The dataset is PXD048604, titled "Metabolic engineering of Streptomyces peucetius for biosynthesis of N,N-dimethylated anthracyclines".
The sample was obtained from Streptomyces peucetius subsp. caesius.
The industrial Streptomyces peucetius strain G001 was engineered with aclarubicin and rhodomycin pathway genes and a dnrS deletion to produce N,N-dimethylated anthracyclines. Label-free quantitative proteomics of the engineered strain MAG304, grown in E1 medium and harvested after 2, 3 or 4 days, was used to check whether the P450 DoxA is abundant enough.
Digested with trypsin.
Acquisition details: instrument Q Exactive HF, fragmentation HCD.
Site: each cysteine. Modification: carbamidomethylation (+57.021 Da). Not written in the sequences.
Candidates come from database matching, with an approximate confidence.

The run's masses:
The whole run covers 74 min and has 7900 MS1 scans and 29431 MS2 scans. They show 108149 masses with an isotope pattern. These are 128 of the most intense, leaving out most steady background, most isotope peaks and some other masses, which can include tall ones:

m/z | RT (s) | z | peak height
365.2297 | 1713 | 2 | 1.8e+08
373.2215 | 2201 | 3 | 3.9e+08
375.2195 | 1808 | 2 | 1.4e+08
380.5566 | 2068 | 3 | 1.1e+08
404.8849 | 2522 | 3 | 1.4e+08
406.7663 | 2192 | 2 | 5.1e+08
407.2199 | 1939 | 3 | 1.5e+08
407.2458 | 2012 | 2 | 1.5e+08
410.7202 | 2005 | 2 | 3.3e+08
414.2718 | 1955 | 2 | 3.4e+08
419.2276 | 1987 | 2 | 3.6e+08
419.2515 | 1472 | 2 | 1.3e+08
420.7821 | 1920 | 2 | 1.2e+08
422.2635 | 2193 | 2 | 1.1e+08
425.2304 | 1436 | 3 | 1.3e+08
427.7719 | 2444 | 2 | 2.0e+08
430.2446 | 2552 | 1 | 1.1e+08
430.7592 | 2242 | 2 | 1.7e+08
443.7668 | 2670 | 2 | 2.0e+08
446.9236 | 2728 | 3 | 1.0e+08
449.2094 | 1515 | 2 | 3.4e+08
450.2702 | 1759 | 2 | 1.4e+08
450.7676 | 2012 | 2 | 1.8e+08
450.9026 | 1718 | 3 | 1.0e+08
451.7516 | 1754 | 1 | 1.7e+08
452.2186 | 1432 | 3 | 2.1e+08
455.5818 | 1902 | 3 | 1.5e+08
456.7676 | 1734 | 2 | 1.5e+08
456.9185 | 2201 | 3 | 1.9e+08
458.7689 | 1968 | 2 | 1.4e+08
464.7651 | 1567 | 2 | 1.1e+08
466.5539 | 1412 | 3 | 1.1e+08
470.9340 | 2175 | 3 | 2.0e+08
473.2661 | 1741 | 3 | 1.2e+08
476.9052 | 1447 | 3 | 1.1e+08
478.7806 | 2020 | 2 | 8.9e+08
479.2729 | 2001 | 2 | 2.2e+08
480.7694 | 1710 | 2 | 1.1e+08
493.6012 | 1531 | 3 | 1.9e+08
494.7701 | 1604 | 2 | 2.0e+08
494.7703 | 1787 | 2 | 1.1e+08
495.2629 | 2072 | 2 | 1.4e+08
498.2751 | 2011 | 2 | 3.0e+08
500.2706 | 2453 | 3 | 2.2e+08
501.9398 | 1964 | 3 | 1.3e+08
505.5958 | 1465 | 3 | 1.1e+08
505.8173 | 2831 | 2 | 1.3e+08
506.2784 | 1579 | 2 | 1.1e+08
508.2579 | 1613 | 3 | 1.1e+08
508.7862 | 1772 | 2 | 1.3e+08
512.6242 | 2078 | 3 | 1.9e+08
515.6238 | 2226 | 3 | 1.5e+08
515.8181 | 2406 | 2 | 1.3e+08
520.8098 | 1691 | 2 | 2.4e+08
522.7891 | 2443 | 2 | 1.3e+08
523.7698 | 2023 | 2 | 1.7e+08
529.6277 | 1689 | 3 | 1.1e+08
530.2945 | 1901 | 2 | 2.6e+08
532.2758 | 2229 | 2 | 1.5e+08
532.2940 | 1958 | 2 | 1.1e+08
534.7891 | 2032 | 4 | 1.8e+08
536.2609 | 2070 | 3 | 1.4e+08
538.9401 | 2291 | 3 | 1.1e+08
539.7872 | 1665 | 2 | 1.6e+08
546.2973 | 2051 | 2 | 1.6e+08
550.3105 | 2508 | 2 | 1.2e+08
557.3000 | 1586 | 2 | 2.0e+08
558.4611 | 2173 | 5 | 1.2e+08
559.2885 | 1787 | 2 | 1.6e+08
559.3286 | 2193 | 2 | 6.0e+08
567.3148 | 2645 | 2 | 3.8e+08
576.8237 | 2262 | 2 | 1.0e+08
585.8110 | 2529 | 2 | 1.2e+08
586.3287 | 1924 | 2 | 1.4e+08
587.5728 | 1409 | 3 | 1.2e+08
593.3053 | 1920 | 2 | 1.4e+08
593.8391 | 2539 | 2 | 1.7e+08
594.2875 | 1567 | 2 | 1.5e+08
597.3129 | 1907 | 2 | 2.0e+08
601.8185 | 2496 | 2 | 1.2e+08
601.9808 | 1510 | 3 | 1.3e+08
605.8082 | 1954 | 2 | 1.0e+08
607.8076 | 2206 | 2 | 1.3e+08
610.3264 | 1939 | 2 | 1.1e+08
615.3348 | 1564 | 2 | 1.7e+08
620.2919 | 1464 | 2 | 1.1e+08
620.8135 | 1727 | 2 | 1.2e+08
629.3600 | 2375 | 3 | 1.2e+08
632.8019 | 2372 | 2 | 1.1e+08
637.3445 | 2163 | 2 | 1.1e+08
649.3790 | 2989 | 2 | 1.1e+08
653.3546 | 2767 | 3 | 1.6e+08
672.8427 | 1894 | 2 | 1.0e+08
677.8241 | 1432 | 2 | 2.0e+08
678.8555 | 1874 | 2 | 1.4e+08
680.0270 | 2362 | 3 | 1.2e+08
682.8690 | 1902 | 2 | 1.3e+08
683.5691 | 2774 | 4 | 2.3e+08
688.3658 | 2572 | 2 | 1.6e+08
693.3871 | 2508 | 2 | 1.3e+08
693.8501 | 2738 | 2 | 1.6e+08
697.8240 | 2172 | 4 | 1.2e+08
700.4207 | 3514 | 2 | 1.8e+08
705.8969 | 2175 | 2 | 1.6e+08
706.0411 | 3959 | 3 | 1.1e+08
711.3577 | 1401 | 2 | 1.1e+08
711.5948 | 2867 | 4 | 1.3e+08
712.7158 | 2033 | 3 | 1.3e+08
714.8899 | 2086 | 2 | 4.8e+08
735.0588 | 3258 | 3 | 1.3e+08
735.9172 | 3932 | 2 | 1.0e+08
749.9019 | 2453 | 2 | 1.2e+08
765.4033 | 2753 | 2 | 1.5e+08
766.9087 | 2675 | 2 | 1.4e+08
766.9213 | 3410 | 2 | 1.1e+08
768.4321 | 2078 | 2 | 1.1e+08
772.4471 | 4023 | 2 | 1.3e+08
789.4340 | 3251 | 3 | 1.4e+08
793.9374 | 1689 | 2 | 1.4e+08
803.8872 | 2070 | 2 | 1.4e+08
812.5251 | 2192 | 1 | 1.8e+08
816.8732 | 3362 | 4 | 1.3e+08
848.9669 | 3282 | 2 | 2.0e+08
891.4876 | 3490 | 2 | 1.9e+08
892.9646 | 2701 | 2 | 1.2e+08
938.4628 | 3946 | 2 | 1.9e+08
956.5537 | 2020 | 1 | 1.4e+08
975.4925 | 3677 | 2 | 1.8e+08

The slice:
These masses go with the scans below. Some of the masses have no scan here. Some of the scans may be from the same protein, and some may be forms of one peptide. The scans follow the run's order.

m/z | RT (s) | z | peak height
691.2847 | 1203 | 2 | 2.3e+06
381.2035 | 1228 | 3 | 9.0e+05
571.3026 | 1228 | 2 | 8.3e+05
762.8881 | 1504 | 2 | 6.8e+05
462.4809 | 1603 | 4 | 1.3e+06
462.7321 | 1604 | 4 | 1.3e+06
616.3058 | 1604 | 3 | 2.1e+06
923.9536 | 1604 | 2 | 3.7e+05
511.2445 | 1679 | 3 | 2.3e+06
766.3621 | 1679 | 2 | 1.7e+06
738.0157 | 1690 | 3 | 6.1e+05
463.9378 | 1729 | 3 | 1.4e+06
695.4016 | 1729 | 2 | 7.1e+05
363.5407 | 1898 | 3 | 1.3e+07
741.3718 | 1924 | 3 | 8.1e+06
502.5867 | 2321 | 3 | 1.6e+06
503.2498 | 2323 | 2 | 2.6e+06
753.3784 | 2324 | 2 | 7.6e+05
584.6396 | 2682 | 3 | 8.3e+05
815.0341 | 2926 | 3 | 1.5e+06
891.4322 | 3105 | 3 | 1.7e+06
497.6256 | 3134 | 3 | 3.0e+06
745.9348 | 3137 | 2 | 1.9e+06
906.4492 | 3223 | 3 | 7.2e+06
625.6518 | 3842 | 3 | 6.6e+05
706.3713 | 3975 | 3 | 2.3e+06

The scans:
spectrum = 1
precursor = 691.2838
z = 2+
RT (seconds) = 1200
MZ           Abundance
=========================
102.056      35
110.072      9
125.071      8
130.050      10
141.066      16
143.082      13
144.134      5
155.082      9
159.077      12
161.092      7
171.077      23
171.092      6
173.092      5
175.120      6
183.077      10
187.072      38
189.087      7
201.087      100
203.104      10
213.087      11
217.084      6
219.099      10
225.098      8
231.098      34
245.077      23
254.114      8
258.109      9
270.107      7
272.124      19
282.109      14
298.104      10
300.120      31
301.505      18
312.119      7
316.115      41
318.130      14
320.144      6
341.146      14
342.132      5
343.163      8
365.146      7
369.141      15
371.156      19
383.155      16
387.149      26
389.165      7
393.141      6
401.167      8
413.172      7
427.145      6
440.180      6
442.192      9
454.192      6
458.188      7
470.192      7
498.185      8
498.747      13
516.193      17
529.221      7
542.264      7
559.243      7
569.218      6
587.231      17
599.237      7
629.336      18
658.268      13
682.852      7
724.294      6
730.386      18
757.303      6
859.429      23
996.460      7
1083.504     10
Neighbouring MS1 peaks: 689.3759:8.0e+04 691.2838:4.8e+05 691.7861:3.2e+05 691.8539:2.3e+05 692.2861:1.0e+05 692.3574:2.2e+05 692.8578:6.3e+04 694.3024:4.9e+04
Ranked matches:
1. ADEAEAASTESTEA (very strong)
Assignments:
imm. E: 102.056
a2: 159.077
b2: 187.072
y2-H2O: 201.087
y2: 219.099
int. AEA-H2O: 254.114
int. AEA: 272.124
b3-H2O: 298.104
int. STE-H2O: 300.120
b3: 316.115
int. STE: 318.130
y3: 320.144
int. AEAA: 343.163
b4-H2O: 369.141
b4: 387.149
y4-H2O: 389.165
int. EAEA: 401.167
b5-H2O: 498.185
b5: 516.193
b6-H2O: 569.218
b6: 587.231
b7: 658.268
y7: 724.294

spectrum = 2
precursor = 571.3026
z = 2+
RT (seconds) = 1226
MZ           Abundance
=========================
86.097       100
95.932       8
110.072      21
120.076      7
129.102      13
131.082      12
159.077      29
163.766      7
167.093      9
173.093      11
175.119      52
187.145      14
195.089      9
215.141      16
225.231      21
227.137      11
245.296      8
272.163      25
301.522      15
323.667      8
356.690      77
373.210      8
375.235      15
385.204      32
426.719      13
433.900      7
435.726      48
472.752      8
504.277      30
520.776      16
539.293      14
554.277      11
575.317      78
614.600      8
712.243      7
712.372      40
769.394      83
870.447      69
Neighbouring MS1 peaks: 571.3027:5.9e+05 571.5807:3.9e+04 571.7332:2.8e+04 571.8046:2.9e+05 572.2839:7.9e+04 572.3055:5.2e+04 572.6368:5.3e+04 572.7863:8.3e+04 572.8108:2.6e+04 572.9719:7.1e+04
Ranked matches:
1. TGLTGHAETVR (very strong)
From: Peptide methionine sulfoxide reductase MsrA (msrA, A0ABY6IAP7)
Assignments:
imm. L/I: 86.097
imm. H: 110.072
a2: 131.082
b2: 159.077
int. GH-CO: 167.093
y1: 175.119
int. LT-CO: 187.145
int. GH: 195.089
int. LT: 215.141
b3: 272.163
y6++: 356.690
b4: 373.210
y3: 375.235
y7++: 385.204
y8-H2O++: 426.719
y8++: 435.726
y4: 504.277
y10++: 520.776
y5: 575.317
y6: 712.372
y7: 769.394
y8: 870.447

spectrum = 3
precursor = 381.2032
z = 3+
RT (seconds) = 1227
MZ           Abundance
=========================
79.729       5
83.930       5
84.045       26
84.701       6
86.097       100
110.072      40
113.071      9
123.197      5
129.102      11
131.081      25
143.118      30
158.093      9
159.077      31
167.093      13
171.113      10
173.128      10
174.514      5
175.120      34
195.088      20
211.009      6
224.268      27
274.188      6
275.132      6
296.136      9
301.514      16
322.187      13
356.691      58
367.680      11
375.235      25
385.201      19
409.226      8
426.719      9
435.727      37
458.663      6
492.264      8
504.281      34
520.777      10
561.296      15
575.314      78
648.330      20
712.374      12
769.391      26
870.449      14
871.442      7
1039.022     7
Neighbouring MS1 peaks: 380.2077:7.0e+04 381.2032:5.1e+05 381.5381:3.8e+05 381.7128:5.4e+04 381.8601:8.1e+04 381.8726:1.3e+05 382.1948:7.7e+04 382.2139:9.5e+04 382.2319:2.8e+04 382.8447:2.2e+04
Same neutral mass as scan 2, at another charge and at about the same time. Shared peaks include scan 2's y5, y6, y6++, y7, y7++, y8, y8++ and y10++.
Ranked matches:
1. TGLTGHAETVR (very strong)
From: Peptide methionine sulfoxide reductase MsrA (msrA, A0ABY6IAP7)
Assignments:
imm. E-H2O: 84.045
imm. L/I: 86.097
imm. H: 110.072
a2: 131.081
int. GL-CO: 143.118
y1-NH3: 158.093
b2: 159.077
int. GH-CO: 167.093
int. GL: 171.113
y1: 175.120
int. GH: 195.088
y2: 274.188
int. TGH: 296.136
y6++: 356.691
y3: 375.235
y7++: 385.201
y8-H2O++: 426.719
y8++: 435.727
y9++: 492.264
y4: 504.281
y10++: 520.777
y5: 575.314
y6: 712.374
y7: 769.391
y8: 870.449

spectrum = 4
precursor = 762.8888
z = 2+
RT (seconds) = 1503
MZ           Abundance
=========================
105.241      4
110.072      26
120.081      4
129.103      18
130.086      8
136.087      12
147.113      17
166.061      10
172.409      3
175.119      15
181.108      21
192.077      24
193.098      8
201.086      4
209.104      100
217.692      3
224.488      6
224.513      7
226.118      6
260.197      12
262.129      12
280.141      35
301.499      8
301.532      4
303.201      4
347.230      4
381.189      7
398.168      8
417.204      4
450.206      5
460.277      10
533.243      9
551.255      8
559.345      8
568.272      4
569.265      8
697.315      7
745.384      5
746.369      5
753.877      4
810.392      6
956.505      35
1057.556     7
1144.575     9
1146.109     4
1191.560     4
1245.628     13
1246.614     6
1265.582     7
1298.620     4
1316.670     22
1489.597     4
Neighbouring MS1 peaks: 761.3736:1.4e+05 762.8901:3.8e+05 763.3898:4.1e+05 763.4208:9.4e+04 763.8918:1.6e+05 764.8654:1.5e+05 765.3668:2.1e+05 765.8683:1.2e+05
Ranked matches: unassigned

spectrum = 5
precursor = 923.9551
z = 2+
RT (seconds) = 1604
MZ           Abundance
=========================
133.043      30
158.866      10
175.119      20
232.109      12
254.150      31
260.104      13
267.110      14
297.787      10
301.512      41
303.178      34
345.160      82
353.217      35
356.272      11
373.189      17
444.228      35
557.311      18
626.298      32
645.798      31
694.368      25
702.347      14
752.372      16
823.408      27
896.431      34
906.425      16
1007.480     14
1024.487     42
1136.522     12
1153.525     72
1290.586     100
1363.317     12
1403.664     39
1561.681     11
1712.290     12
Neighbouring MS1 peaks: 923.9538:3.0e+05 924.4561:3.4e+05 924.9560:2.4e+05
Ranked matches:
1. ALCVLHEQGNVGHEQR (very strong)
From: Sugar ABC transporter substrate-binding protein (OGH68_30680, A0ABY6IEG4)
Assignments:
imm. C(cam): 133.043
y1: 175.119
int. CV-CO: 232.109
int. CV: 260.104
int. HE: 267.110
y2: 303.178
b3: 345.160
int. LCV: 373.189
b4: 444.228
b5: 557.311
y5: 626.298
y11++: 645.798
b6: 694.368
y12++: 702.347
b7: 823.408
y8: 896.431
y9-NH3: 1007.480
y9: 1024.487
y10-NH3: 1136.522
y10: 1153.525
y11: 1290.586
y12: 1403.664

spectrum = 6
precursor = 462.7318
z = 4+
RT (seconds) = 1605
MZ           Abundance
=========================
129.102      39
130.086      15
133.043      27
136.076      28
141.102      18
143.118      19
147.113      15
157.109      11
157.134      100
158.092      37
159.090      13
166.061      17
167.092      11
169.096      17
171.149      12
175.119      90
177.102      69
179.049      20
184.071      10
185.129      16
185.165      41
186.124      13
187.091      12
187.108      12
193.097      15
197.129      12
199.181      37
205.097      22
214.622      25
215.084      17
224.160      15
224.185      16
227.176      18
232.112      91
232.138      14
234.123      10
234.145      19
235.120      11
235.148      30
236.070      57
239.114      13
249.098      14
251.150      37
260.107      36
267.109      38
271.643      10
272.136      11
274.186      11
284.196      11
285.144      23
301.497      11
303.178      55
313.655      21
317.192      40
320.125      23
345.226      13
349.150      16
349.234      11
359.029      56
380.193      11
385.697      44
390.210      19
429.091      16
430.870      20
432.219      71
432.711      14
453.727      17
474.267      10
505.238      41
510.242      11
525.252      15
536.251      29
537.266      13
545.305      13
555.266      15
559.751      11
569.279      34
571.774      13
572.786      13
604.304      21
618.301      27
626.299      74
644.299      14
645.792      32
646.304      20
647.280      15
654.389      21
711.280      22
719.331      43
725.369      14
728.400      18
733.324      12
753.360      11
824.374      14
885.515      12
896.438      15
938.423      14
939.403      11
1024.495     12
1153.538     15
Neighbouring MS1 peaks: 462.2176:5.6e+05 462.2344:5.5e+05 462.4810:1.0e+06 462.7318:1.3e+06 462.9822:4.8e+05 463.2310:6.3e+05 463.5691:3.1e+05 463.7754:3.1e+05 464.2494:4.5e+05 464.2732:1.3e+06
Ranked matches:
1. ALCVLHEQGNVGHEQR isolated at M+1 (very strong)
From: Sugar ABC transporter substrate-binding protein (OGH68_30680, A0ABY6IEG4)
Assignments:
imm. C(cam): 133.043
y1-H2O: 157.109
a2: 157.134
y1-NH3: 158.092
y1: 175.119
b2: 185.129
y4++: 285.144
y2: 303.178
y5++: 313.655
int. LHE: 380.193
y11+++: 430.870
y3: 432.219
y4: 569.279
y5: 626.299
y6: 725.369
y8: 896.438
y9: 1024.495
y10: 1153.538

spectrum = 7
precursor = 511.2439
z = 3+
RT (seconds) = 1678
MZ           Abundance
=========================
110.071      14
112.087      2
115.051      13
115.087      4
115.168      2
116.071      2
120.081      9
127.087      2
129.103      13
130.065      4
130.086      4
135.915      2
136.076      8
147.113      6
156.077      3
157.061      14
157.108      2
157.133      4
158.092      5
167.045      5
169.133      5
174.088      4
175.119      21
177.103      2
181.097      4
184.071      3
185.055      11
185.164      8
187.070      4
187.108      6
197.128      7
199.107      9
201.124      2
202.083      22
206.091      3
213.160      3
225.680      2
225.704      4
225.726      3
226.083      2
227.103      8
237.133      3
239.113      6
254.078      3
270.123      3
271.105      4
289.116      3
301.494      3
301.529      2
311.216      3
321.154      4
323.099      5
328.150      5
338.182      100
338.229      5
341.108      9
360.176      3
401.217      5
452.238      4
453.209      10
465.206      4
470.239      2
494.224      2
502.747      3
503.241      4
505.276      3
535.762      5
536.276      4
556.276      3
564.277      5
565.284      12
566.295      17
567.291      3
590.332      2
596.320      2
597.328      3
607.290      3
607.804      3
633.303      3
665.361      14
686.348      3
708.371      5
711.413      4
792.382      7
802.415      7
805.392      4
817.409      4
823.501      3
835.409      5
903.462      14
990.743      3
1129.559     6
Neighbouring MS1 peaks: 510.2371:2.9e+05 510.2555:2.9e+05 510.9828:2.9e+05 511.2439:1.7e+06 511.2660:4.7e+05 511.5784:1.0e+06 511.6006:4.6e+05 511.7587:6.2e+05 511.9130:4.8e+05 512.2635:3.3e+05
Ranked matches:
1. SNSNPETHVIDYR (very strong)
From: Tetratricopeptide repeat protein (OGH68_08590, A0ABY6I3H5)
Assignments:
imm. H: 110.071
imm. R-NH3: 112.087
imm. Y: 136.076
y1-H2O: 157.108
y1-NH3: 158.092
a2: 174.088
y1: 175.119
b2-H2O: 184.071
b2-NH3: 185.055
int. VI-CO: 185.164
int. PE-CO: 199.107
b2: 202.083
int. VI: 213.160
int. PE: 227.103
int. HV: 237.133
int. TH: 239.113
b3-H2O: 271.105
b3: 289.116
y2-NH3: 321.154
int. PET: 328.150
y2: 338.182
y7++: 452.238
y3: 453.209
int. PETH: 465.206
y9-H2O++: 556.276
int. PETHV: 564.277
y9++: 565.284
y4: 566.295
y5: 665.361
y6: 802.415
y7: 903.462
y9: 1129.559

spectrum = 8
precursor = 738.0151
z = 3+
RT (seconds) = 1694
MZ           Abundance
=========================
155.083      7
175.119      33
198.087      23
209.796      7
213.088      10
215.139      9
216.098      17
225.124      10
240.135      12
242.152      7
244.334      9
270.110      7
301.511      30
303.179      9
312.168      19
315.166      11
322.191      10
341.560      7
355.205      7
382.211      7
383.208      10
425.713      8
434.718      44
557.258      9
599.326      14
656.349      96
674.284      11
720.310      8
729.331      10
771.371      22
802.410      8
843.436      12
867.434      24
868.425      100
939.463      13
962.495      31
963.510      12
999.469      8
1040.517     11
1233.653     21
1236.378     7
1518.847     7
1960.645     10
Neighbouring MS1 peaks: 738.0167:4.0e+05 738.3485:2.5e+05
Ranked matches:
1. GSAVNQDGASN[Deamidated]GLTAPNGPAQER (strong)
Assignments:
y1: 175.119
b3-H2O: 198.087
b3: 216.098
b4: 315.166
y8-H2O++: 425.713
y8++: 434.718
b6: 557.258
y7: 771.371
y8: 868.425
y9: 939.463
y10: 1040.517

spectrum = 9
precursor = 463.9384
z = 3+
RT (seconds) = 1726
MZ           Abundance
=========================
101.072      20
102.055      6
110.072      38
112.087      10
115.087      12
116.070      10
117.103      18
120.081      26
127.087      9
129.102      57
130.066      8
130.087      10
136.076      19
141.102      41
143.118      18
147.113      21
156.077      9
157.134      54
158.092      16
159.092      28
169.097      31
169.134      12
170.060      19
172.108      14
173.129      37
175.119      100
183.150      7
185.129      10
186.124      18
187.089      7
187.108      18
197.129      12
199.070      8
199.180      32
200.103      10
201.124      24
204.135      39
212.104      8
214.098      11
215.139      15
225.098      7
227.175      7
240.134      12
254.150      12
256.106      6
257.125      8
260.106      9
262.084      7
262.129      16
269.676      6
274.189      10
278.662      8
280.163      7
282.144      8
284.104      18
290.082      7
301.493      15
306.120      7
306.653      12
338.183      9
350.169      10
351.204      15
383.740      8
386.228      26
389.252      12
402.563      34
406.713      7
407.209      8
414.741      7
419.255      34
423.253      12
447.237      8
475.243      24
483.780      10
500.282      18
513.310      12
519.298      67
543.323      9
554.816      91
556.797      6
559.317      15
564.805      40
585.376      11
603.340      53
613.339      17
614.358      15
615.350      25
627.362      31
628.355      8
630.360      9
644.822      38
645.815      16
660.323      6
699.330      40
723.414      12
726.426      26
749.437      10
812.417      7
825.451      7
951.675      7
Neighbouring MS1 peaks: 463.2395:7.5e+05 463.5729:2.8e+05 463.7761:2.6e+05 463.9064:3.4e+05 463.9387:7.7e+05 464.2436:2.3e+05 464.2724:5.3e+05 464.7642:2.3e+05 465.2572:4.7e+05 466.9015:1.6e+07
Ranked matches:
1. ALPAAEAPRPVAAR (very strong)
Assignments:
imm. E: 102.055
imm. R-NH3: 112.087
a2: 157.134
y1-NH3: 158.092
y1: 175.119
b2: 185.129
int. PAA: 240.134
y7++: 383.740
y12+++: 402.563
y8++: 419.255
y9++: 483.780
y5: 513.310
y10++: 519.298
y11++: 554.816
y12++: 603.340
y7-NH3: 749.437

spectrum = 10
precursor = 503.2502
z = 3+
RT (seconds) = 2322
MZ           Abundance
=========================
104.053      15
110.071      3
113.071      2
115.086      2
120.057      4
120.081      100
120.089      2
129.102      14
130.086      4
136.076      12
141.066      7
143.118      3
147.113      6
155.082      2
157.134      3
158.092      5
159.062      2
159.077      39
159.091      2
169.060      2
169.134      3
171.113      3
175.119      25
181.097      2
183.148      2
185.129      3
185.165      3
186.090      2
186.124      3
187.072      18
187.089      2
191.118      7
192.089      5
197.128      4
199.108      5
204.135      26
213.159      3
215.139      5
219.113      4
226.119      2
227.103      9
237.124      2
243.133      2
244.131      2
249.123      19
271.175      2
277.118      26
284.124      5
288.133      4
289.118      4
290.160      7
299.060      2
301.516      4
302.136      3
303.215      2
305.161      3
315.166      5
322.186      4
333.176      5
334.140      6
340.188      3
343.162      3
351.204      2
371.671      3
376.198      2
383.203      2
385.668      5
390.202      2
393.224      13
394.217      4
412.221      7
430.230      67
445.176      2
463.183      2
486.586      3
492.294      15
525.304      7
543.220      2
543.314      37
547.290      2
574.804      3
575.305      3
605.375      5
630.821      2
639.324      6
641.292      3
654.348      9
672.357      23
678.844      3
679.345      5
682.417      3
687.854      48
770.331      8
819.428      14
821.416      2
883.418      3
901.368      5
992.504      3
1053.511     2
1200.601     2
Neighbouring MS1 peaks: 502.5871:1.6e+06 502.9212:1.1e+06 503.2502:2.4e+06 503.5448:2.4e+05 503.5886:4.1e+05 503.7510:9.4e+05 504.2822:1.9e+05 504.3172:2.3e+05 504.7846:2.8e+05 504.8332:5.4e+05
Ranked matches:
1. MPEREEEIVAFR isolated at M+2 (strong)
Assignments:
imm. M: 104.053
imm. F: 120.081
y1-NH3: 158.092
y1: 175.119
y2-NH3: 305.161
y2: 322.186
y3-NH3: 376.198
int. PER: 383.203
y3: 393.224
y4: 492.294
y9++: 574.804
y9++ 13C: 575.305
y5: 605.375
y10-NH3++: 630.821
y10++: 639.324
int. PEREE: 641.292
y11-H2O++: 678.844
y11-NH3++: 679.345
y11++: 687.854
int. PEREEE: 770.331
b7: 901.368
y8: 992.504

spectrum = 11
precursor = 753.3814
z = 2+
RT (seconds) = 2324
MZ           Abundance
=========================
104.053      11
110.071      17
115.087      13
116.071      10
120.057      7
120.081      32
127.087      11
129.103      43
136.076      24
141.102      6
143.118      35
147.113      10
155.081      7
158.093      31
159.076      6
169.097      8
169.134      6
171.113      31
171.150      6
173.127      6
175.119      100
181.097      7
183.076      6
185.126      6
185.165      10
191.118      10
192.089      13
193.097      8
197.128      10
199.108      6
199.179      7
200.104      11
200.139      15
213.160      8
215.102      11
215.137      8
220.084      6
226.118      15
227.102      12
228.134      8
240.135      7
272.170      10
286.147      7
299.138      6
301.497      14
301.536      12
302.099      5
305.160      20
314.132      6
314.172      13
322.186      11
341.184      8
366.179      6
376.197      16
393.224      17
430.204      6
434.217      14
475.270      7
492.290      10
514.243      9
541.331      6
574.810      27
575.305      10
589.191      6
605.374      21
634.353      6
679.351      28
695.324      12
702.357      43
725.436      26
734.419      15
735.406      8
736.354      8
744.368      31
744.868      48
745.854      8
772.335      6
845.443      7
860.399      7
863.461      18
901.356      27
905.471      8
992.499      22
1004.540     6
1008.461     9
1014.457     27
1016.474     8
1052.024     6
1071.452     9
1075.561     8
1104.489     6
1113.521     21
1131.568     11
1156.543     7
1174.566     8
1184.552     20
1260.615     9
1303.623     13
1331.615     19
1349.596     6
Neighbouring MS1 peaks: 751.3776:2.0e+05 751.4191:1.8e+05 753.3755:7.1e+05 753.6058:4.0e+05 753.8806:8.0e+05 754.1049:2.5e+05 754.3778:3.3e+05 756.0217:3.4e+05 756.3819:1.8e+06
Ranked matches:
1. MPEREEEIVAFR (strong)
Assignments:
imm. M: 104.053
imm. F: 120.081
int. VA-CO: 143.118
y1-NH3: 158.093
int. VA: 171.113
y1: 175.119
int. IV-CO: 185.165
int. PE-CO: 199.108
int. IV: 213.160
int. PE: 227.102
y2-NH3: 305.160
y2: 322.186
y3-NH3: 376.197
y3: 393.224
y4-NH3: 475.270
y4: 492.290
b4: 514.243
y9++: 574.810
y5: 605.374
y11-NH3++: 679.351
y6: 734.419
p-H2O++: 744.368
p-NH3++: 744.868
b6: 772.335
y7-H2O: 845.443
y7: 863.461
b7: 901.356
y8: 992.499
b8: 1014.457
b9: 1113.521
y9-NH3: 1131.568
b10: 1184.552
y10-NH3: 1260.615
a11: 1303.623
b11: 1331.615

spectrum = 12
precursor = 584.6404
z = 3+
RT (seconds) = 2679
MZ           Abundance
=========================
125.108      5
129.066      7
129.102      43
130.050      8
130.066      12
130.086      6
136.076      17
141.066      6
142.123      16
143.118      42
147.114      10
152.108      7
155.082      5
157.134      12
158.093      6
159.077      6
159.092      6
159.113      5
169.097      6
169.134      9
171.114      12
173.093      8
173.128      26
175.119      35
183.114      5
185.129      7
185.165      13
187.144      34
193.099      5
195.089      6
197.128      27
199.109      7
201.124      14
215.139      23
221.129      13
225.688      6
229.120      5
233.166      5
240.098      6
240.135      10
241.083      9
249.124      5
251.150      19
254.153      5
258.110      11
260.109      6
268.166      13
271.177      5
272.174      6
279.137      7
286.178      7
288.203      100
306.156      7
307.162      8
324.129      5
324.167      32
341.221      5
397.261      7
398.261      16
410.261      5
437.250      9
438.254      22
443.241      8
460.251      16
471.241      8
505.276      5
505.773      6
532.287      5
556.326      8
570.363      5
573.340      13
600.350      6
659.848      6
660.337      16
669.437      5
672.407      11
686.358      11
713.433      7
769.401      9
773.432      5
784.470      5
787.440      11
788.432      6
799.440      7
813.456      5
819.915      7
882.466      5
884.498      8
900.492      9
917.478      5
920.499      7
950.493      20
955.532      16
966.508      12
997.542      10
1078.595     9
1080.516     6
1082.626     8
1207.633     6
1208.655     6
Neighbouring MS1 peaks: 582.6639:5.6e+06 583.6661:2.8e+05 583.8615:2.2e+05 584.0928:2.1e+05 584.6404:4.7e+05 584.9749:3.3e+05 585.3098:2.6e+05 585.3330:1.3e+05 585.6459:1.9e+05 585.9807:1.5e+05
Ranked matches:
1. LTAMQEKYDVIGDIR (very strong)
Assignments:
imm. Y: 136.076
y1-NH3: 158.093
y1: 175.119
a2: 187.144
b2-H2O: 197.128
b2: 215.139
b3-H2O: 268.166
y2-NH3: 271.177
b3: 286.178
y2: 288.203
y4: 460.251
y5: 573.340
y11-NH3++: 659.848
y6: 672.407
y13++: 769.401
y7: 787.440
y14++: 819.915
y8: 950.493
y9: 1078.595
b9: 1080.516
y10: 1207.633

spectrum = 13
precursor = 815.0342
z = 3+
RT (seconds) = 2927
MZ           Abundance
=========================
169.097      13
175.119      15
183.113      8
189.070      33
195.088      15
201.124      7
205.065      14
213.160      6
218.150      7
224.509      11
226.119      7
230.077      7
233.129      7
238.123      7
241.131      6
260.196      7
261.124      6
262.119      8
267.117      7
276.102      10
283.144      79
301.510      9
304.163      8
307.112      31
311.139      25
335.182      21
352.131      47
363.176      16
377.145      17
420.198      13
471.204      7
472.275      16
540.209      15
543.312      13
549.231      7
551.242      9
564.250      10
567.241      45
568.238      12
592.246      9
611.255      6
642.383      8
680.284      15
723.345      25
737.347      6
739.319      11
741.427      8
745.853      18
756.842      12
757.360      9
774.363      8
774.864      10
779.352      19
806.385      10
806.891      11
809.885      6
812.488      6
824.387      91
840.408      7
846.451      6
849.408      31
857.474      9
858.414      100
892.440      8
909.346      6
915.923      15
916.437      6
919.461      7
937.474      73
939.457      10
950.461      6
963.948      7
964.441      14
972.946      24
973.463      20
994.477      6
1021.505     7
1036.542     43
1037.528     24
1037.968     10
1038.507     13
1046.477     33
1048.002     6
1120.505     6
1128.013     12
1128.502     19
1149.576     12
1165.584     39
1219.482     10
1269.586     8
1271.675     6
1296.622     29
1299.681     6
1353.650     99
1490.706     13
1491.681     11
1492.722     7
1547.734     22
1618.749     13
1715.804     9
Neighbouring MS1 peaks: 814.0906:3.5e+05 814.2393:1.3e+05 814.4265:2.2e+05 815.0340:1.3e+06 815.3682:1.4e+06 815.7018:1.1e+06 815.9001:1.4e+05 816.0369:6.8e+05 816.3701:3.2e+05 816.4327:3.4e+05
Ranked matches:
1. GMYFNDPAGHGMEVITRPYGSSG (moderate)
2. GMYFNDPAGHGMEVITRPYGSGS (very weak)
Assignments under the best match:
int. PA: 169.097
b2: 189.070
int. GH: 195.088
int. VI: 213.160
int. PAG: 226.119
int. ND: 230.077
int. PY-CO: 233.129
int. PY: 261.124
int. FN: 262.119
int. YF-CO: 283.144
int. YF: 311.139
b3: 352.131
int. PAGH: 363.176
int. FND: 377.145
int. PAGHG: 420.198
int. YFND: 540.209
y6-H2O: 549.231
int. PAGHGM: 551.242
y6: 567.241
y7: 723.345
y14-NH3++: 737.347
y14++: 745.853
y15++: 774.363
y15++ 13C: 774.864
y8-H2O: 806.385
y16++: 809.885
y8: 824.387
y17-H2O++: 849.408
y17++: 858.414
y18++: 915.923
y9-H2O: 919.461
y9: 937.474
y19-H2O++: 963.948
y19-NH3++: 964.441
y19++: 972.946
y10: 1036.542
y20-NH3++: 1037.968
y20++: 1046.477
y21++: 1128.013
y11: 1165.584
y12: 1296.622
y13: 1353.650
y14: 1490.706
y15: 1547.734
y16: 1618.749
y17: 1715.804

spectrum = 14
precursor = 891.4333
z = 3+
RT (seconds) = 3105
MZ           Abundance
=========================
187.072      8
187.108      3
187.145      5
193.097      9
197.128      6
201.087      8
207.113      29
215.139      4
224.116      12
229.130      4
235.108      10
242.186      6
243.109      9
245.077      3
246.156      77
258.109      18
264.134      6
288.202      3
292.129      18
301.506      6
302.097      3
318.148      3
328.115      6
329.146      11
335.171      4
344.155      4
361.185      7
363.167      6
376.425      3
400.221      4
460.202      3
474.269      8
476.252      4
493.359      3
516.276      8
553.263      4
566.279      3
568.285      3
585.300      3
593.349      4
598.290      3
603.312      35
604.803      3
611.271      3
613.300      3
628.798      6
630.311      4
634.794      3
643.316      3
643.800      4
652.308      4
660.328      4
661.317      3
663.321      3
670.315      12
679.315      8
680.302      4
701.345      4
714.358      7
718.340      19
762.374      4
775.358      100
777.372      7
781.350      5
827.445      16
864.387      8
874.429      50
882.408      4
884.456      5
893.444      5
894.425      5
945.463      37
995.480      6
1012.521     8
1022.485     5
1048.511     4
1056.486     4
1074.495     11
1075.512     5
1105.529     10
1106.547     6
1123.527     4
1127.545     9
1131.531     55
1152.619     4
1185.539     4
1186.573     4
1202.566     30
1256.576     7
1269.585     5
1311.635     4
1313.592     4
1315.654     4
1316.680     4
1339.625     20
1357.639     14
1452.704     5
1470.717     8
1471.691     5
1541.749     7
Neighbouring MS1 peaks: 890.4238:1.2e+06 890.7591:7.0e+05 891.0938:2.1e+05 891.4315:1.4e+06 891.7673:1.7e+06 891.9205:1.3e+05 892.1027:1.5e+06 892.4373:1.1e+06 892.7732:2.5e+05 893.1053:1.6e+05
Ranked matches:
1. AYGALTHIGQDETIAGEAVGDELDAR (very strong)
From: Sugar ABC transporter substrate-binding protein (OGH68_30680, A0ABY6IEG4)
Assignments:
int. GE: 187.072
int. LT-CO: 187.145
int. LT-H2O: 197.128
int. EA: 201.087
a2: 207.113
int. LT: 215.139
y2-NH3: 229.130
b2: 235.108
int. DE: 245.077
y2: 246.156
int. AGE: 258.109
a3: 264.134
b3: 292.129
int. GDE: 302.097
int. AGEA: 329.146
a4: 335.171
y3-NH3: 344.155
y3: 361.185
b4: 363.167
y4: 474.269
b5: 476.252
y5-H2O: 585.300
y5: 603.312
b12++: 628.798
b13-H2O++: 670.315
b13++: 679.315
b7: 714.358
y6: 718.340
b15-H2O++: 762.374
y7: 775.358
b8: 827.445
y8: 874.429
b9: 884.456
y9: 945.463
b10-NH3: 995.480
b10: 1012.521
y20++: 1048.511
y10-H2O: 1056.486
y10: 1074.495
b11: 1127.545
y11: 1131.531
y12-NH3: 1185.539
y12: 1202.566
b12: 1256.576
y13: 1315.654
b13-H2O: 1339.625
b13: 1357.639
b14-H2O: 1452.704
b14: 1470.717
b15: 1541.749

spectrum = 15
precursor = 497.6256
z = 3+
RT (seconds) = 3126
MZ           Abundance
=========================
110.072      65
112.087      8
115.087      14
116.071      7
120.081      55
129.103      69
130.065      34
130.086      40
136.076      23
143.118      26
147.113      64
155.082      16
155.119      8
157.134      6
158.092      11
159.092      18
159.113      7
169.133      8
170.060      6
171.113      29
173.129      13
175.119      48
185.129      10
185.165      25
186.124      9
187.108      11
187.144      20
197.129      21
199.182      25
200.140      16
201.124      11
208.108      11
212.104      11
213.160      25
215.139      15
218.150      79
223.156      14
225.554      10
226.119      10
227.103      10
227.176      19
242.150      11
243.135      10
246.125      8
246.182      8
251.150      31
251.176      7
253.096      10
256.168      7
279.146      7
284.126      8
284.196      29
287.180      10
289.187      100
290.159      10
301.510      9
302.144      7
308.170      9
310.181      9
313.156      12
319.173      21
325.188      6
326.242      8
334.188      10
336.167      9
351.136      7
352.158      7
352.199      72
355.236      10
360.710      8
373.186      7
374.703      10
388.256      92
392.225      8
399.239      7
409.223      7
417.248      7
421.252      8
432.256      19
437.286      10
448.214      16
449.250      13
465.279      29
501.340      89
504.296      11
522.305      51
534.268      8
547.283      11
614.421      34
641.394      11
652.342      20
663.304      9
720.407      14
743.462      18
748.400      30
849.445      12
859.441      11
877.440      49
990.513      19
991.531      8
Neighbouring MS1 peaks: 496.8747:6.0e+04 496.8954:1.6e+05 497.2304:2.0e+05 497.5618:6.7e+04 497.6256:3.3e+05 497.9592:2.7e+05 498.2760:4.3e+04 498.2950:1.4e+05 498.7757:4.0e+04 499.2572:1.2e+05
Ranked matches:
1. TLHLGPEELLVAAK (very strong)
From: Cation diffusion facilitator family transporter (OGH68_13760, A0ABY6I619)
Assignments:
imm. H: 110.072
y1-H2O: 129.103
y1-NH3: 130.086
int. LG-CO: 143.118
y1: 147.113
int. GP: 155.082
int. LG: 171.113
int. LV-CO: 185.165
a2: 187.144
b2-H2O: 197.129
int. LL-CO: 199.182
y2-H2O: 200.140
y2-NH3: 201.124
int. LV: 213.160
b2: 215.139
y2: 218.150
int. LH-CO: 223.156
int. PE: 227.103
int. LL: 227.176
int. VAA: 242.150
int. EL: 243.135
int. LH: 251.150
y5++: 251.176
int. GPE: 284.126
int. LVA: 284.196
y3: 289.187
int. HLG: 308.170
b6++: 310.181
int. LLV: 326.242
b3-H2O: 334.188
b3: 352.199
int. LVAA: 355.236
b7++: 374.703
y4: 388.256
a4: 437.286
b4: 465.279
y5: 501.340
b5-H2O: 504.296
b5: 522.305
y6: 614.421
a7: 720.407
y7: 743.462
b7: 748.400
a8: 849.445
b8-H2O: 859.441
b8: 877.440
b9: 990.513

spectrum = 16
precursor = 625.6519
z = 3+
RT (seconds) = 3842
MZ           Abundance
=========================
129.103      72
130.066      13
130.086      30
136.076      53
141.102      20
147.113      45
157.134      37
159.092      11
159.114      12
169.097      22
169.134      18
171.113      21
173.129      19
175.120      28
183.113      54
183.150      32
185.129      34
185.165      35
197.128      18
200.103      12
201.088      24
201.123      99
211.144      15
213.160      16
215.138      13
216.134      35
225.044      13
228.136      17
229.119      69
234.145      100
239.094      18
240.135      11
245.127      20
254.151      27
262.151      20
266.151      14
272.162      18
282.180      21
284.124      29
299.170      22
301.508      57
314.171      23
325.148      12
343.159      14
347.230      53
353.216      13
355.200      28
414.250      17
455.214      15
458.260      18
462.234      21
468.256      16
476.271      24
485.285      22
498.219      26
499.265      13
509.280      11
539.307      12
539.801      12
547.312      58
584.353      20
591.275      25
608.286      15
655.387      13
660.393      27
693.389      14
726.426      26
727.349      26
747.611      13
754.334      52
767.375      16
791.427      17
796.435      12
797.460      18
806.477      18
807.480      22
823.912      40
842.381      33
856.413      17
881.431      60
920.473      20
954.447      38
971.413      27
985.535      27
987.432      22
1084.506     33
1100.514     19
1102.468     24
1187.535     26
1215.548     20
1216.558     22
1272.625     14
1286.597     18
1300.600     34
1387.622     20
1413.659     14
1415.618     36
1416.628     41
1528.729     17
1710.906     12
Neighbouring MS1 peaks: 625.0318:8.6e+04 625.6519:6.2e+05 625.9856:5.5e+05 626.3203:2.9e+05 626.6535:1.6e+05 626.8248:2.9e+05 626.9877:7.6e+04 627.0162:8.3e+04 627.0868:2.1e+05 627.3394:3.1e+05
Ranked matches:
1. IDLNRPMDEMLAELSK (very strong)
Assignments:
y1-H2O: 129.103
y1-NH3: 130.086
y1: 147.113
a2: 201.123
y2-H2O: 216.134
b2: 229.119
y2: 234.145
int. LAE: 314.171
int. DLN: 343.159
y3: 347.230
b6++: 355.200
y4-H2O: 458.260
y4: 476.271
int. DLNR: 499.265
y5: 547.312
b10++: 608.286
y6: 660.393
y13++: 767.375
y7: 791.427
y14++: 823.912
b15-NH3++: 856.413
y15++: 881.431
y8: 920.473
b9: 1084.506
b10: 1215.548
b10 13C: 1216.558
b13: 1528.729

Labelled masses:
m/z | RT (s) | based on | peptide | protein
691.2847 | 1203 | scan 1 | ADEAEAASTESTEA | -
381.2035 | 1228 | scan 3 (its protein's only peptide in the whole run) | TGLTGHAETVR | msrA (rests on one peptide)
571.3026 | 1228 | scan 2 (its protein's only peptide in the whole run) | TGLTGHAETVR | msrA (rests on one peptide)
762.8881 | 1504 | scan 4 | no label | -
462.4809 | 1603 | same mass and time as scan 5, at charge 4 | ALCVLHEQGNVGHEQR | Sugar ABC transporter substrate-binding protein (A0ABY6IEG4)
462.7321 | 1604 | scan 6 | ALCVLHEQGNVGHEQR isolated at M+1 | Sugar ABC transporter substrate-binding protein (A0ABY6IEG4)
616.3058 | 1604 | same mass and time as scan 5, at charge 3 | ALCVLHEQGNVGHEQR | Sugar ABC transporter substrate-binding protein (A0ABY6IEG4)
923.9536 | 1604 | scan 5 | ALCVLHEQGNVGHEQR | Sugar ABC transporter substrate-binding protein (A0ABY6IEG4)
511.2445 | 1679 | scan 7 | SNSNPETHVIDYR | Tetratricopeptide repeat protein (A0ABY6I3H5)
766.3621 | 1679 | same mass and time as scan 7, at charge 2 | SNSNPETHVIDYR | Tetratricopeptide repeat protein (A0ABY6I3H5)
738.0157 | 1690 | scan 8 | GSAVNQDGASN[Deamidated]GLTAPNGPAQER | -
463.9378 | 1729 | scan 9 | ALPAAEAPRPVAAR | -
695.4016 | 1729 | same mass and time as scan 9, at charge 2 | ALPAAEAPRPVAAR | -
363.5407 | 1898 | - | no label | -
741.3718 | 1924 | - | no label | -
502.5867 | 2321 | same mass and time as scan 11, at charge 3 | MPEREEEIVAFR | -
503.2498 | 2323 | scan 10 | MPEREEEIVAFR isolated at M+2 | -
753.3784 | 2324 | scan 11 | MPEREEEIVAFR | -
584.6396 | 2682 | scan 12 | LTAMQEKYDVIGDIR | -
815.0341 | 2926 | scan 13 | GMYFNDPAGHGMEVITRPYGSSG (uncertain) | -
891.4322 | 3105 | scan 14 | AYGALTHIGQDETIAGEAVGDELDAR | Sugar ABC transporter substrate-binding protein (A0ABY6IEG4)
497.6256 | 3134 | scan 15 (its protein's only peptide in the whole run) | TLHLGPEELLVAAK | Cation diffusion facilitator family transporter (A0ABY6I619) (rests on one peptide)
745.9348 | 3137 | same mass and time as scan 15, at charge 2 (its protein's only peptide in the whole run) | TLHLGPEELLVAAK | Cation diffusion facilitator family transporter (A0ABY6I619) (rests on one peptide)
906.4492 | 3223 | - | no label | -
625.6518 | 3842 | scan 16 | IDLNRPMDEMLAELSK | -
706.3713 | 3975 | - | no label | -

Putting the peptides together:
- Scans 5, 6 and 14: 2 peptides of Sugar ABC transporter substrate-binding protein (OGH68_30680, A0ABY6IEG4). These scans cover residues 149-174 and 179-194 of its 337 residues.